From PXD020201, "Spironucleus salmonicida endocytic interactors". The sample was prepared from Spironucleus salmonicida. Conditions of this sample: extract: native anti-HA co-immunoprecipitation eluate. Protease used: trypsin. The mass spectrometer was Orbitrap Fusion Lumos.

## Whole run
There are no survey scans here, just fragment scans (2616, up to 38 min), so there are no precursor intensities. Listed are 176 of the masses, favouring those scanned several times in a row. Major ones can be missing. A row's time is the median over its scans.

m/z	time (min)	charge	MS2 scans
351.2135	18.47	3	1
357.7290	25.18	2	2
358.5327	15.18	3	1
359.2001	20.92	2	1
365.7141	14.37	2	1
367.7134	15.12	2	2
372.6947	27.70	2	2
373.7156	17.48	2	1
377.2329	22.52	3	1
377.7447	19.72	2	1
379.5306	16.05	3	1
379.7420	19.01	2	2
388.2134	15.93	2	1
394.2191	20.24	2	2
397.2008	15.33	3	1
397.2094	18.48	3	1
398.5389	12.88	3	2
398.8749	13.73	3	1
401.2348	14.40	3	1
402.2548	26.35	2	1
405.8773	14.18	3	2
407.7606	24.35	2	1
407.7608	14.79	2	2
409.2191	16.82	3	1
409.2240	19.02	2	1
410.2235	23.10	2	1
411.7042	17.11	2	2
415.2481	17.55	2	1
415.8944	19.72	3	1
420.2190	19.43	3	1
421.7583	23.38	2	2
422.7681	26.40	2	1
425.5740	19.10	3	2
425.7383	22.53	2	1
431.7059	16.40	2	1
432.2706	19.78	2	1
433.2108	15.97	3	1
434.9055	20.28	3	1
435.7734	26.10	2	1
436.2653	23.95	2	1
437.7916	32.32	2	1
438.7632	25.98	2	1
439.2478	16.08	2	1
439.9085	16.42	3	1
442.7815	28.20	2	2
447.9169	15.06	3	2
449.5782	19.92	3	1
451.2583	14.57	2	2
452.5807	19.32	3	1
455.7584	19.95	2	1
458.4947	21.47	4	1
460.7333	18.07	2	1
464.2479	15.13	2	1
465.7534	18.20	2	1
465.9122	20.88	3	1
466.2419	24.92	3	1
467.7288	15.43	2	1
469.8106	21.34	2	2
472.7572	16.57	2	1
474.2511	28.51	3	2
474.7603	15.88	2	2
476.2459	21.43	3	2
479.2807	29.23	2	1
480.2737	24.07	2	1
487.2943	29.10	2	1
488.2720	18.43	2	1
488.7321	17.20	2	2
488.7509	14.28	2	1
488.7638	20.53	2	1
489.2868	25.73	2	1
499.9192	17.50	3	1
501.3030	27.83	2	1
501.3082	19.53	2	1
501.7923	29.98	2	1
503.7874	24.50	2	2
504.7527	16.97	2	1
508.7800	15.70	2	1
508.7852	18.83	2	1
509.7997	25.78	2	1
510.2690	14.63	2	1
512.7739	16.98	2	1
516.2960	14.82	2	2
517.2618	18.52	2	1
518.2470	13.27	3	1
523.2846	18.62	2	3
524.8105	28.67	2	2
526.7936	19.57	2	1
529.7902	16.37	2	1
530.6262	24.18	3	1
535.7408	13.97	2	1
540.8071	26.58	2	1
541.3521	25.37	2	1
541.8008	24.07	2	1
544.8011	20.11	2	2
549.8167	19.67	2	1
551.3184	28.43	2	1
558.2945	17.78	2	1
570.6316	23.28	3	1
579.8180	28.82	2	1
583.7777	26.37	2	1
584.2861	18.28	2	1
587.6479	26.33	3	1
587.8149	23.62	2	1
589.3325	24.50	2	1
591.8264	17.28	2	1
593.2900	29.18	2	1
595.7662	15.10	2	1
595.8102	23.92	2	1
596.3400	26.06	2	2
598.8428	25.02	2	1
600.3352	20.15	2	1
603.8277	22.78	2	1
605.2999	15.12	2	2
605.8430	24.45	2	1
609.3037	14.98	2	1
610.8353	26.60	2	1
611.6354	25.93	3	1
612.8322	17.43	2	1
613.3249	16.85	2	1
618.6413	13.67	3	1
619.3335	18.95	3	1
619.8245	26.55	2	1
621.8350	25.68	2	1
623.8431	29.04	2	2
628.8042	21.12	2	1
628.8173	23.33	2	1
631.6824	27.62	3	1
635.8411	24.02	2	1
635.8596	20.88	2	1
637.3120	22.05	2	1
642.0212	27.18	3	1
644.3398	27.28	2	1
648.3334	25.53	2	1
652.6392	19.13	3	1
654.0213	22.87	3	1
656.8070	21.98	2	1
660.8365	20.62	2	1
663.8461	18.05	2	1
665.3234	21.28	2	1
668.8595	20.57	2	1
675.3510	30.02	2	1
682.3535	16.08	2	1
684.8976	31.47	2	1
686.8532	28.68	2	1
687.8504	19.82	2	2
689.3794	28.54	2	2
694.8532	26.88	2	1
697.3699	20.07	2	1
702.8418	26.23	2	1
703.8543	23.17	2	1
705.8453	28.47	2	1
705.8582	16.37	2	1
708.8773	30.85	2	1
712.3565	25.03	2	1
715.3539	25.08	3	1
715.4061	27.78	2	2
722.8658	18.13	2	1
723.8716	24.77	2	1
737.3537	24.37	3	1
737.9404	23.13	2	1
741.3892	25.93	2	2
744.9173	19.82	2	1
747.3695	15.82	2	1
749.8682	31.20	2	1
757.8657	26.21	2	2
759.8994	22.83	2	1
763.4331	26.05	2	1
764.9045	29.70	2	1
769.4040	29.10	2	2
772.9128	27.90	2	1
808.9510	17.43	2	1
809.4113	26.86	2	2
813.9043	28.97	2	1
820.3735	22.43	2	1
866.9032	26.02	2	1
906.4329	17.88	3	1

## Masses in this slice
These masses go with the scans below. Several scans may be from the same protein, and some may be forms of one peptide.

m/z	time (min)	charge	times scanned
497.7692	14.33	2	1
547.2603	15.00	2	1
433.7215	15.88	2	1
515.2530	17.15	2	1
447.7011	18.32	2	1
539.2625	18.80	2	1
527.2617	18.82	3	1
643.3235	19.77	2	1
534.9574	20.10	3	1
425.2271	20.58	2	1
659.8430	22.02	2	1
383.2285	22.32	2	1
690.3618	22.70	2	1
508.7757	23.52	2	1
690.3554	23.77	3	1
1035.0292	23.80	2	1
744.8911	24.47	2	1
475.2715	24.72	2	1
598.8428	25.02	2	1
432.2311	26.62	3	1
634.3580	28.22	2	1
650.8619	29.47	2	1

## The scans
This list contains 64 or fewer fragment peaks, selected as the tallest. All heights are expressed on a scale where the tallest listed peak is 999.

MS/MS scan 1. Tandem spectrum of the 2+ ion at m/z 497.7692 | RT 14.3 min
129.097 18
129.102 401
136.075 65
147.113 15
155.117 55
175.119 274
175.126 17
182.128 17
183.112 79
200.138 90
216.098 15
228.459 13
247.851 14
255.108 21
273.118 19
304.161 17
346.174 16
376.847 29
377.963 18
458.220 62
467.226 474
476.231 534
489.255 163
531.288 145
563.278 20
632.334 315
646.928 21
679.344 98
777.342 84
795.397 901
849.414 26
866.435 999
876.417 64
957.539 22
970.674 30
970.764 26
Peptide: KAYTNIER
Confidence: 0.99
Source protein: Uncharacterized protein (SS50377_17943, V6LPH4)
Annotated peaks: 136.075: Imm-Y; 175.119: y(1); 182.128: b(2)-H2O; 183.112: b(2)-NH3; 200.138: b(2); 216.098: TN internal; 304.161: y(2); 346.174: b(3)-NH3; 458.220: TNIE internal; 489.255: precursor-NH3 2+; 531.288: y(4); 632.334: y(5); 795.397: y(6); 849.414: y(7)-NH3; 866.435: y(7)

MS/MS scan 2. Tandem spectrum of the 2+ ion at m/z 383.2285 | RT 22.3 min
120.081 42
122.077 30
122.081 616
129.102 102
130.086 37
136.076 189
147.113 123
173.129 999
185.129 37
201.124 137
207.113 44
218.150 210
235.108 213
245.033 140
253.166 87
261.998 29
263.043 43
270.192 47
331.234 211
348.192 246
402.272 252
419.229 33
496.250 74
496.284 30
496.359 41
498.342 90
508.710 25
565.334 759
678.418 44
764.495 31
Peptide: SLYALAK
Confidence: 0.95
Source protein: Beta adaptin (SS50377_16525, V6LGQ5)
Annotated peaks: 129.102: y(1)-H2O; 130.086: y(1)-NH3; 136.076: Imm-Y; 147.113: y(1); 173.129: a(2); 185.129: AL internal; 201.124: b(2); 207.113: YA-CO internal; 218.150: y(2); 235.108: YA internal; 331.234: y(3); 348.192: LYA internal; 402.272: y(4); 419.229: YALA internal; 565.334: y(5); 678.418: y(6)

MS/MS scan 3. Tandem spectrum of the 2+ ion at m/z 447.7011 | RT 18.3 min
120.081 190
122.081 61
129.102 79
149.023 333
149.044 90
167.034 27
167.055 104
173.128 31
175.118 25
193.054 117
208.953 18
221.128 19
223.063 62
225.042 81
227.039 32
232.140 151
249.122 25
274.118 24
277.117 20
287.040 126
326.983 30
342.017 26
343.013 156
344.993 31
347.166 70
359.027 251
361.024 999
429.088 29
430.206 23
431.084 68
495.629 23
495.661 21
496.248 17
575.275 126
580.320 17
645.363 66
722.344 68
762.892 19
Peptide: GDFEVDGR
Confidence: 0.85
Competing matches: other (prob. 0.15)
Source protein: Uncharacterized protein (SS50377_17943, V6LPH4)
Annotated peaks: 120.081: Imm-F; 175.118: y(1); 232.140: y(2); 347.166: y(3); 575.275: y(5); 722.344: y(6)

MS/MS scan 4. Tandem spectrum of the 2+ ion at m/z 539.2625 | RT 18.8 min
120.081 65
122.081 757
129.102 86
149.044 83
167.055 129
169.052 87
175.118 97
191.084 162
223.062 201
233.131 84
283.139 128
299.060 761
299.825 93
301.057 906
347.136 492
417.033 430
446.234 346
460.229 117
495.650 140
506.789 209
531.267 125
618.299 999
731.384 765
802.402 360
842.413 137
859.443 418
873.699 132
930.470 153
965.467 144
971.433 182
Peptide: M[Oxidation]AQISAGMPR
Confidence: 0.99
Source protein: Uncharacterized protein (SS50377_18592, V6LM25)
Annotated peaks: 175.118: y(1); 191.084: a(2); 283.139: b(3)-CH4SO; 347.136: b(3); 460.229: b(4); 531.267: y(5); 618.299: b(6); 731.384: y(7); 842.413: y(8)-NH3; 859.443: y(8); 930.470: y(9)

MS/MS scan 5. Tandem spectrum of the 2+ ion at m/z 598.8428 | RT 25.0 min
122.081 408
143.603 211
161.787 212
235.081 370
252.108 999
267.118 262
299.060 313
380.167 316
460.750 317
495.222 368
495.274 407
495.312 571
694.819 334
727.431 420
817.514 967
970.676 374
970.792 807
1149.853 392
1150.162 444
Peptide: NHQPILFISK
Confidence: 0.60
Competing matches: other (prob. 0.40)
Source protein: HECT-type E3 ubiquitin transferase (SS50377_12685, V6M1W0), if the peptide is right
Annotated peaks: 235.081: b(2)-NH3; 252.108: b(2); 380.167: b(3); 817.514: y(7)

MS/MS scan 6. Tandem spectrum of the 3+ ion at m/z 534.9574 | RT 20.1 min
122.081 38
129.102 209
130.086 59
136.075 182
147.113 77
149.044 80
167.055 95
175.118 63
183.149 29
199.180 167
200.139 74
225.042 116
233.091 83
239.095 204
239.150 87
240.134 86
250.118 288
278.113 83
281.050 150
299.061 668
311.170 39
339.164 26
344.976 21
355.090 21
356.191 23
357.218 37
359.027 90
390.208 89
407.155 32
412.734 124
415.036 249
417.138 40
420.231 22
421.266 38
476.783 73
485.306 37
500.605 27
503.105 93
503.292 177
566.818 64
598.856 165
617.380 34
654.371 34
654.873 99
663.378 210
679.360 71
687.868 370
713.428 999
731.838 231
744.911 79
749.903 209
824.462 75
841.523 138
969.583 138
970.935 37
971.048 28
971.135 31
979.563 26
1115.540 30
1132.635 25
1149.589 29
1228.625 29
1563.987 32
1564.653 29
Peptide: NYENIQKPIIQSR
Confidence: 0.99
Source protein: Uncharacterized protein (SS50377_13597, V6LZS6)
Annotated peaks: 136.075: Imm-Y; 175.118: y(1); 250.118: a(2); 278.113: b(2); 356.191: NIQ internal; 357.218: y(6) 2+; 390.208: y(3); 407.155: b(3); 421.266: y(7) 2+; 476.783: y(8)-NH3 2+; 503.292: y(4); 598.856: y(10) 2+; 654.371: y(11)-H2O 2+; 663.378: y(11) 2+; 713.428: y(6); 744.911: y(12) 2+; 841.523: y(7); 969.583: y(8)

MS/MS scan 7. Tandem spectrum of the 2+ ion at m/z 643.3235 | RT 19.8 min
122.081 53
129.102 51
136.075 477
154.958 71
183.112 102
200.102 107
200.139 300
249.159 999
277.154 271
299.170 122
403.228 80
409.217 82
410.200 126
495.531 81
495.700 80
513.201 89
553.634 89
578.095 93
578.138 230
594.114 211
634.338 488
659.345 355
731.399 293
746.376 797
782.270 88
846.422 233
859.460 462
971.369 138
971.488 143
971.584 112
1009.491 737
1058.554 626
Peptide: YIYDSQIQQK
Confidence: 0.85
Competing matches: other (prob. 0.15)
Source protein: Uncharacterized protein (SS50377_12952, V6LRW0)
Annotated peaks: 129.102: y(1)-H2O; 136.075: Imm-Y; 249.159: a(2); 277.154: b(2); 403.228: y(3); 731.399: y(6); 846.422: y(7); 1009.491: y(8)
Looks chimeric with: QVAQLSGGELQR [z=2] - 299.170: b(3); 659.345: y(6); 746.376: y(7); 859.460: y(8); 1058.554: y(10)

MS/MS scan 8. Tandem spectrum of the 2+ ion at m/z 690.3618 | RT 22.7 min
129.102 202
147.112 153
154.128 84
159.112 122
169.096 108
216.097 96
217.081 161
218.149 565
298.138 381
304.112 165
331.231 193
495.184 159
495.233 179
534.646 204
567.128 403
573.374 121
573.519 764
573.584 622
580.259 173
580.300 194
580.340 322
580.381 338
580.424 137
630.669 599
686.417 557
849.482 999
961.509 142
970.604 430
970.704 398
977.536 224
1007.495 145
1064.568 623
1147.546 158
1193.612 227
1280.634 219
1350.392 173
Peptide: VSESQYNQLLAK
Confidence: 0.99
Source protein: Uncharacterized protein (SS50377_17943, V6LPH4)
Annotated peaks: 129.102: y(1)-H2O; 147.112: y(1); 159.112: a(2); 169.096: b(2)-H2O; 216.097: SQ internal; 217.081: SE internal; 218.149: y(2); 298.138: b(3)-H2O; 304.112: SES internal; 331.231: y(3); 686.417: y(6); 849.482: y(7); 977.536: y(8); 1064.568: y(9); 1193.612: y(10); 1280.634: y(11)

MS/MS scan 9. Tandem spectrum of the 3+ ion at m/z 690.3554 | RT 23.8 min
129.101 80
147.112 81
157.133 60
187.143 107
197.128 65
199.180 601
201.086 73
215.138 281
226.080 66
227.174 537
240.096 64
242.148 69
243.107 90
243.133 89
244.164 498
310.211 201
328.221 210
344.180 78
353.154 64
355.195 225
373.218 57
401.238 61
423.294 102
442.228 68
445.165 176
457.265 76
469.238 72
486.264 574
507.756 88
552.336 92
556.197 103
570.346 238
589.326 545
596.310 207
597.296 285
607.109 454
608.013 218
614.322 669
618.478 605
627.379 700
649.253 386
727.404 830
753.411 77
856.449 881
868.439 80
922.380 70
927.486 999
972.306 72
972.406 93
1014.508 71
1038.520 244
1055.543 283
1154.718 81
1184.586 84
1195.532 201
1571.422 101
Peptide: ILTLESNNEQAELQNQPK
Confidence: 0.99
Source protein: Uncharacterized protein (SS50377_17943, V6LPH4)
Annotated peaks: 129.101: y(1)-H2O; 147.112: y(1); 187.143: LT-CO internal; 197.128: LT-H2O internal; 199.180: a(2); 201.086: AE internal; 215.138: LT internal; 227.174: b(2); 242.148: LQ internal; 243.107: QN internal; 243.133: LE internal; 244.164: y(2); 310.211: b(3)-H2O; 328.221: b(3); 344.180: TLE internal; 355.195: y(3)-NH3; 423.294: b(4)-H2O; 442.228: QAEL internal; 445.165: ESNN internal; 457.265: LTLE internal; 469.238: y(4)-NH3; 486.264: y(4); 552.336: b(5)-H2O; 570.346: b(5); 597.296: y(5)-NH3; 614.322: y(5); 727.404: y(6); 753.411: b(7)-H2O; 856.449: y(7); 868.439: b(8)-NH3; 927.486: y(8); 1014.508: b(9); 1038.520: y(9)-NH3; 1055.543: y(9); 1184.586: y(10)

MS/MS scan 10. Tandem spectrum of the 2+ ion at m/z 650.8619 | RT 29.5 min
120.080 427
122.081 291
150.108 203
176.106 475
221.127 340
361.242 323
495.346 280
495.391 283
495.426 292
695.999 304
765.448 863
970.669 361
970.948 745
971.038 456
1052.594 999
Peptide: FTSSLYQLTLK
Confidence: 0.80
Competing matches: other (prob. 0.20)
Source protein: Uncharacterized protein (SS50377_18319, V6LCN1), if the peptide is right
Annotated peaks: 120.080: Imm-F; 221.127: a(2); 361.242: y(3); 765.448: y(6); 1052.594: y(9)

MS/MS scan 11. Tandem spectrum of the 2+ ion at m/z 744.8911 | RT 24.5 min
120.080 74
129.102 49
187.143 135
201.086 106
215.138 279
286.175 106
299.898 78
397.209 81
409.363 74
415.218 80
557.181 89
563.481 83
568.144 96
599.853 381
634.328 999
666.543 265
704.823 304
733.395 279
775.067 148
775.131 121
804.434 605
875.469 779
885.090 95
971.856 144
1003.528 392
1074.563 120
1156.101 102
Peptide: TLAEAQAAVPSGFAR
Confidence: 0.99
Source protein: proline--tRNA ligase (SS50377_13863, V6LND7)
Annotated peaks: 120.080: Imm-F; 187.143: a(2); 201.086: AE internal; 215.138: b(2); 286.175: b(3); 397.209: b(4)-H2O; 415.218: b(4); 634.328: y(6); 733.395: y(7); 804.434: y(8); 875.469: y(9); 1003.528: y(10); 1074.563: y(11)

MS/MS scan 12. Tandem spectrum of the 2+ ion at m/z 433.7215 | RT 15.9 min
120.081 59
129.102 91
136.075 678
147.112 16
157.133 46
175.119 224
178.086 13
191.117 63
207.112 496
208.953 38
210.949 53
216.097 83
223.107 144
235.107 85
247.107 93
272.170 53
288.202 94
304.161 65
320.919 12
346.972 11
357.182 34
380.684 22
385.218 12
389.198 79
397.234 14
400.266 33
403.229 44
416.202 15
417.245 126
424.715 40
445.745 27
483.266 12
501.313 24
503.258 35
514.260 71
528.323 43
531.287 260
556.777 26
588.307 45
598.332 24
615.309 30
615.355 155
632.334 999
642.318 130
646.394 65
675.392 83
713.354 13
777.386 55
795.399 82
Compared with scan 1, this peptide measures about 128.10 Da lighter. Recurring here: that scan's y(1), y(2), y(4), y(5) and y(6).
Peptide: AYTNIER
Confidence: 0.99
Source protein: Uncharacterized protein (SS50377_17943, V6LPH4)
Annotated peaks: 136.075: Imm-Y; 175.119: y(1); 207.112: a(2); 216.097: TN internal; 235.107: b(2); 304.161: y(2); 389.198: y(6)-H2O 2+; 417.245: y(3); 424.715: precursor-H2O 2+; 514.260: y(4)-NH3; 531.287: y(4); 615.309: y(5)-NH3; 632.334: y(5); 777.386: y(6)-H2O; 795.399: y(6)

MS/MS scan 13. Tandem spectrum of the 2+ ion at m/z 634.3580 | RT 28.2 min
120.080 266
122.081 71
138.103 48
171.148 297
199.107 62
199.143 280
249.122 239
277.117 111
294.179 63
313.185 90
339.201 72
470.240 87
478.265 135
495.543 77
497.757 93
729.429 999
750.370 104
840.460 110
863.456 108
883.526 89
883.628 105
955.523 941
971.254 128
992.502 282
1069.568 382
Peptide: VVNPEPLQMLK
Confidence: 0.90
Source protein: asparagine--tRNA ligase (SS50377_19020, V6LAQ9)
Annotated peaks: 171.148: a(2); 199.143: b(2); 313.185: b(3); 339.201: PLQ internal; 470.240: PLQM internal; 478.265: y(8) 2+; 729.429: y(6); 840.460: y(7)-H2O; 955.523: y(8); 1069.568: y(9)

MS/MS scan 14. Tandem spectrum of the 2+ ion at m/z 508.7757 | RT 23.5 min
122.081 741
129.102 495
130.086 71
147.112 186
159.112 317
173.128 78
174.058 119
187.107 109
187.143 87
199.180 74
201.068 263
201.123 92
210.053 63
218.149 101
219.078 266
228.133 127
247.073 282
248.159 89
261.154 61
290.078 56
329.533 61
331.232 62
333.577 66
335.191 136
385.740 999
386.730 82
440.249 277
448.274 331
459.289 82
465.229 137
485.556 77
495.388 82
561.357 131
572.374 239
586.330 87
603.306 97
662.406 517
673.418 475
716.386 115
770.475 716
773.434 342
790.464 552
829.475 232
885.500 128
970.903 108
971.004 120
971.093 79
Peptide: MDPTLQLAK
Confidence: 0.99
Source protein: Beta adaptin (SS50377_16525, V6LGQ5)
Annotated peaks: 129.102: y(1)-H2O; 130.086: y(1)-NH3; 147.112: y(1); 201.123: y(2)-NH3; 218.149: y(2); 219.078: a(2); 247.073: b(2); 331.232: y(3); 385.740: y(7) 2+; 440.249: PTLQ internal; 459.289: y(4); 572.374: y(5); 673.418: y(6); 770.475: y(7); 885.500: y(8)
Looks chimeric with: AGVQTILSTK [z=2] - 228.133: b(3); 248.159: y(2); 335.191: y(3); 448.274: y(4); 561.357: y(5); 662.406: y(6); 790.464: y(7)

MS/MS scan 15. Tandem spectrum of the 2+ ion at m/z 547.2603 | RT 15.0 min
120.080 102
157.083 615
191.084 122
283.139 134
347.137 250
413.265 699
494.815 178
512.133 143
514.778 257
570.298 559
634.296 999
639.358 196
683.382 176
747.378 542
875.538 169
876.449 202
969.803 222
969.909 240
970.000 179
Peptide: M[Oxidation]AQISAGM[Oxidation]PR
Confidence: 0.60
Competing matches: other (prob. 0.40)
Source protein: Uncharacterized protein (SS50377_18592, V6LM25), if the peptide is right
Annotated peaks: 191.084: a(2); 283.139: b(3)-CH4SO; 347.137: b(3); 570.298: y(6)-CH4SO; 634.296: y(6); 683.382: y(7)-CH4SO; 747.378: y(7)

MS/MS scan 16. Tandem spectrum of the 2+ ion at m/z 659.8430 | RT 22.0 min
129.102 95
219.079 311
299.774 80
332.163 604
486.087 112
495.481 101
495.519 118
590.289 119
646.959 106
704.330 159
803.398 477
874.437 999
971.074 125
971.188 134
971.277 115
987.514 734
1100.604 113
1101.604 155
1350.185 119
Peptide: M[Oxidation]ALLAVNSAEQR
Confidence: 0.99
Source protein: Uncharacterized protein (SS50377_12952, V6LRW0)
Annotated peaks: 219.079: b(2); 332.163: b(3); 590.289: y(5); 704.330: y(6); 803.398: y(7); 874.437: y(8); 987.514: y(9); 1100.604: y(10); 1101.604: y(10) iso1

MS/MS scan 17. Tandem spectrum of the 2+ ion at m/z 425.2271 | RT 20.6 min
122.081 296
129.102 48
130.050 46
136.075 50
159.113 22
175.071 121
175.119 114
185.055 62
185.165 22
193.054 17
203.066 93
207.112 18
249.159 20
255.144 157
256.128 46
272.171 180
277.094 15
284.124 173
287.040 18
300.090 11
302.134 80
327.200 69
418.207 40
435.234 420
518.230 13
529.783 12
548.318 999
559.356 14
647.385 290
Peptide: DSVLYPR
Confidence: 0.99
Source protein: asparagine--tRNA ligase (SS50377_19020, V6LAQ9)
Annotated peaks: 136.075: Imm-Y; 175.071: a(2); 175.119: y(1); 185.055: b(2)-H2O; 203.066: b(2); 255.144: y(2)-NH3; 272.171: y(2); 284.124: b(3)-H2O; 302.134: b(3); 418.207: y(3)-NH3; 435.234: y(3); 548.318: y(4); 647.385: y(5)

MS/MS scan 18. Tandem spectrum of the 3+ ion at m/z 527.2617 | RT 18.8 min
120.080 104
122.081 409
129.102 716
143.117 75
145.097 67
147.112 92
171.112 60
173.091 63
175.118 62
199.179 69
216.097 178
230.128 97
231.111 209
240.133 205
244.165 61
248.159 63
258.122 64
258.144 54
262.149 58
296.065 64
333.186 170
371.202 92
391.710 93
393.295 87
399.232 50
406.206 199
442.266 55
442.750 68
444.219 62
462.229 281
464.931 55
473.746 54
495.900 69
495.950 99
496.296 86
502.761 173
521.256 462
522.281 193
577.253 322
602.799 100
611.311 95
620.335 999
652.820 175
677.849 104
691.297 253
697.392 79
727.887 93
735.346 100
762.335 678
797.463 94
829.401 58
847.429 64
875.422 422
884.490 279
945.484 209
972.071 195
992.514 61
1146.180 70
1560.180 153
Peptide: QFTAEKLANDESAR
Confidence: 0.99
Source protein: asparagine--tRNA ligase (SS50377_19020, V6LAQ9)
Annotated peaks: 120.080: Imm-F; 175.118: y(1); 258.122: b(2)-H2O; 333.186: y(3); 442.266: AEKL internal; 444.219: y(4)-H2O; 462.229: y(4); 521.256: precursor-H2O 3+; 577.253: b(5); 652.820: y(12) 2+; 691.297: y(6); 762.335: y(7); 875.422: y(8)

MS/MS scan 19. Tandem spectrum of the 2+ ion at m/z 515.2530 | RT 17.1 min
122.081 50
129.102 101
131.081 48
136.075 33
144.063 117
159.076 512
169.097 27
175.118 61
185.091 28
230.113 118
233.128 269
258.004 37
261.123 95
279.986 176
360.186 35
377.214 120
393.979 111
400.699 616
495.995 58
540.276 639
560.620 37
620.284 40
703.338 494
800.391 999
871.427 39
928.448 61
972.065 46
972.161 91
Peptide: TGAPYYTTR
Confidence: 0.99
Source protein: Major facilitator superfamily protein (SS50377_16939, V6LFF9)
Annotated peaks: 131.081: a(2); 136.075: Imm-Y; 159.076: b(2); 169.097: AP internal; 175.118: y(1); 230.113: b(3); 233.128: PY-CO internal; 261.123: PY internal; 360.186: y(3)-NH3; 377.214: y(3); 400.699: y(6) 2+; 540.276: y(4); 703.338: y(5); 800.391: y(6); 871.427: y(7); 928.448: y(8)

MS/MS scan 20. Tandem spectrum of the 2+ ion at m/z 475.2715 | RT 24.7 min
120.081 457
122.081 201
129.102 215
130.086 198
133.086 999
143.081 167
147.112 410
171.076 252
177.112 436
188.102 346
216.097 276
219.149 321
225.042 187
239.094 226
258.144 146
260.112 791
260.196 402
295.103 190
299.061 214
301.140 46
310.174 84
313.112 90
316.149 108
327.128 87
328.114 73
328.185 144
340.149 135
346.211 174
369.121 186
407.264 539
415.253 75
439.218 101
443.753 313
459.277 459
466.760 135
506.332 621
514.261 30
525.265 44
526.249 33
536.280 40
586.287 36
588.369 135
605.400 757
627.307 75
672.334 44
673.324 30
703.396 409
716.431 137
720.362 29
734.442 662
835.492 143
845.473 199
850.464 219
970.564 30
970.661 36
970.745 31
Peptide: NTEVVFIK
Confidence: 0.99
Source protein: ATP-dependent DNA helicase (SS50377_24231, A0A9P8RYT5)
Annotated peaks: 120.081: Imm-F; 129.102: y(1)-H2O; 130.086: y(1)-NH3; 147.112: y(1); 188.102: a(2); 216.097: b(2); 260.196: y(2); 310.174: EVV-H2O internal; 327.128: b(3)-H2O; 328.114: b(3)-NH3; 328.185: EVV internal; 346.211: VVF internal; 407.264: y(3); 466.760: precursor-NH3 2+; 506.332: y(4); 525.265: b(5)-H2O; 526.249: b(5)-NH3; 588.369: y(5)-NH3; 605.400: y(5); 672.334: b(6)-H2O; 673.324: b(6)-NH3; 716.431: y(6)-H2O; 734.442: y(6); 835.492: y(7)

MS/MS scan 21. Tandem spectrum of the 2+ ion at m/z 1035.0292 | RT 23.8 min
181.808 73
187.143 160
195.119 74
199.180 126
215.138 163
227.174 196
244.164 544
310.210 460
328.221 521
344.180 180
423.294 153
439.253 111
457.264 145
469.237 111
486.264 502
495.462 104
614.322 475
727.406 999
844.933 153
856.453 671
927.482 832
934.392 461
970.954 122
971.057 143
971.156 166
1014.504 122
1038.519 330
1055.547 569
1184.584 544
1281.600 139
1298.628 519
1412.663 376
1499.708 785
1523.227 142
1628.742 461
The same neutral mass as scan 9, in a different charge state and at about the same time. Shared peaks include scan 9's y(2), y(4), y(5), y(6), y(7), y(8), y(9) and y(10).
Peptide: ILTLESNNEQAELQNQPK
Confidence: 0.99
Source protein: Uncharacterized protein (SS50377_17943, V6LPH4)
Annotated peaks: 187.143: LT-CO internal; 199.180: a(2); 215.138: LT internal; 227.174: b(2); 244.164: y(2); 310.210: b(3)-H2O; 328.221: b(3); 344.180: TLE internal; 423.294: b(4)-H2O; 457.264: LTLE internal; 469.237: y(4)-NH3; 486.264: y(4); 614.322: y(5); 727.406: y(6); 856.453: y(7); 927.482: y(8); 1014.504: b(9); 1038.519: y(9)-NH3; 1055.547: y(9); 1184.584: y(10); 1281.600: y(11)-NH3; 1298.628: y(11); 1412.663: y(12); 1499.708: y(13); 1628.742: y(14)

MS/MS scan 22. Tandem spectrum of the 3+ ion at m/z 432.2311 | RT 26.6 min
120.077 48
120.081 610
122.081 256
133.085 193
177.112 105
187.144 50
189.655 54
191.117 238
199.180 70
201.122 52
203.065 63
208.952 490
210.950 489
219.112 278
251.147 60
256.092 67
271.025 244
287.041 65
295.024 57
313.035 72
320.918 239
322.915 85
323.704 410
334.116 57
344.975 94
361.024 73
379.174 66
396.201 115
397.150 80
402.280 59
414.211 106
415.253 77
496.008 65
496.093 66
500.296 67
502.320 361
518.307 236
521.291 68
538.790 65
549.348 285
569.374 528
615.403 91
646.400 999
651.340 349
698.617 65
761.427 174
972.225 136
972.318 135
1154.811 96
Peptide: FASDLDPFVRK
Confidence: 0.99
Source protein: Beta adaptin (SS50377_16525, V6LGQ5)
Annotated peaks: 120.081: Imm-F; 191.117: a(2); 219.112: b(2); 323.704: y(5) 2+; 402.280: y(3); 500.296: PFVR internal; 538.790: y(9) 2+; 549.348: y(4); 646.400: y(5); 761.427: y(6)

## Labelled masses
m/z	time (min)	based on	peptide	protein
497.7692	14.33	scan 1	KAYTNIER	Uncharacterized protein (V6LPH4)
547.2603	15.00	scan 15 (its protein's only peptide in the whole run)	M[Oxidation]AQISAGM[Oxidation]PR (uncertain)	Uncharacterized protein (V6LM25), if the peptide is right (rests on one peptide)
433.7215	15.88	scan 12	AYTNIER	Uncharacterized protein (V6LPH4)
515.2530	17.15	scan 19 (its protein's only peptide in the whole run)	TGAPYYTTR	Major facilitator superfamily protein (V6LFF9) (rests on one peptide)
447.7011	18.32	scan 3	GDFEVDGR	Uncharacterized protein (V6LPH4)
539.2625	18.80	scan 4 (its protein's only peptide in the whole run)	M[Oxidation]AQISAGMPR	Uncharacterized protein (V6LM25) (rests on one peptide)
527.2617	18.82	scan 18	QFTAEKLANDESAR	asparagine--tRNA ligase (V6LAQ9)
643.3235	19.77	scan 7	YIYDSQIQQK	Uncharacterized protein (V6LRW0)
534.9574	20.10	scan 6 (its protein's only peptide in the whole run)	NYENIQKPIIQSR	Uncharacterized protein (V6LZS6) (rests on one peptide)
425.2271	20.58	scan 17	DSVLYPR	asparagine--tRNA ligase (V6LAQ9)
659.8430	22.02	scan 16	M[Oxidation]ALLAVNSAEQR	Uncharacterized protein (V6LRW0)
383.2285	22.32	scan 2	SLYALAK	Beta adaptin (V6LGQ5)
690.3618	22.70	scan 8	VSESQYNQLLAK	Uncharacterized protein (V6LPH4)
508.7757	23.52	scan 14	MDPTLQLAK	Beta adaptin (V6LGQ5)
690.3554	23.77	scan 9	ILTLESNNEQAELQNQPK	Uncharacterized protein (V6LPH4)
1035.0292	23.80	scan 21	ILTLESNNEQAELQNQPK	Uncharacterized protein (V6LPH4)
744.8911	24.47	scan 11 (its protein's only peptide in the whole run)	TLAEAQAAVPSGFAR	proline--tRNA ligase (V6LND7) (rests on one peptide)
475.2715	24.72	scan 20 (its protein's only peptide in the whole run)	NTEVVFIK	ATP-dependent DNA helicase (A0A9P8RYT5) (rests on one peptide)
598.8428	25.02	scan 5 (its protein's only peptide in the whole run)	NHQPILFISK (uncertain)	HECT-type E3 ubiquitin transferase (V6M1W0), if the peptide is right (rests on one peptide)
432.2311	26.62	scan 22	FASDLDPFVRK	Beta adaptin (V6LGQ5)
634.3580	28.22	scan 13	VVNPEPLQMLK	asparagine--tRNA ligase (V6LAQ9)
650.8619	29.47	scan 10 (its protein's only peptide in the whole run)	FTSSLYQLTLK (uncertain)	Uncharacterized protein (V6LCN1), if the peptide is right (rests on one peptide)

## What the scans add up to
- Scans 1, 3, 8, 9, 12 and 21: 5 peptides of Uncharacterized protein (SS50377_17943, V6LPH4). These scans cover residues 26-33, 434-441, 630-641 and 656-673 of its 710 residues.
- Scans 2, 14 and 22: 3 peptides of Beta adaptin (SS50377_16525, V6LGQ5). These scans cover residues 123-133, 349-355 and 522-530 of its 979 residues.
- Scans 7 and 16: 2 peptides of Uncharacterized protein (SS50377_12952, V6LRW0). These scans cover residues 71-82 and 209-218 of its 916 residues.
- Scans 13, 17 and 18: 3 peptides of asparagine--tRNA ligase (SS50377_19020, V6LAQ9). These scans cover residues 49-62, 335-345 and 495-501 of its 508 residues.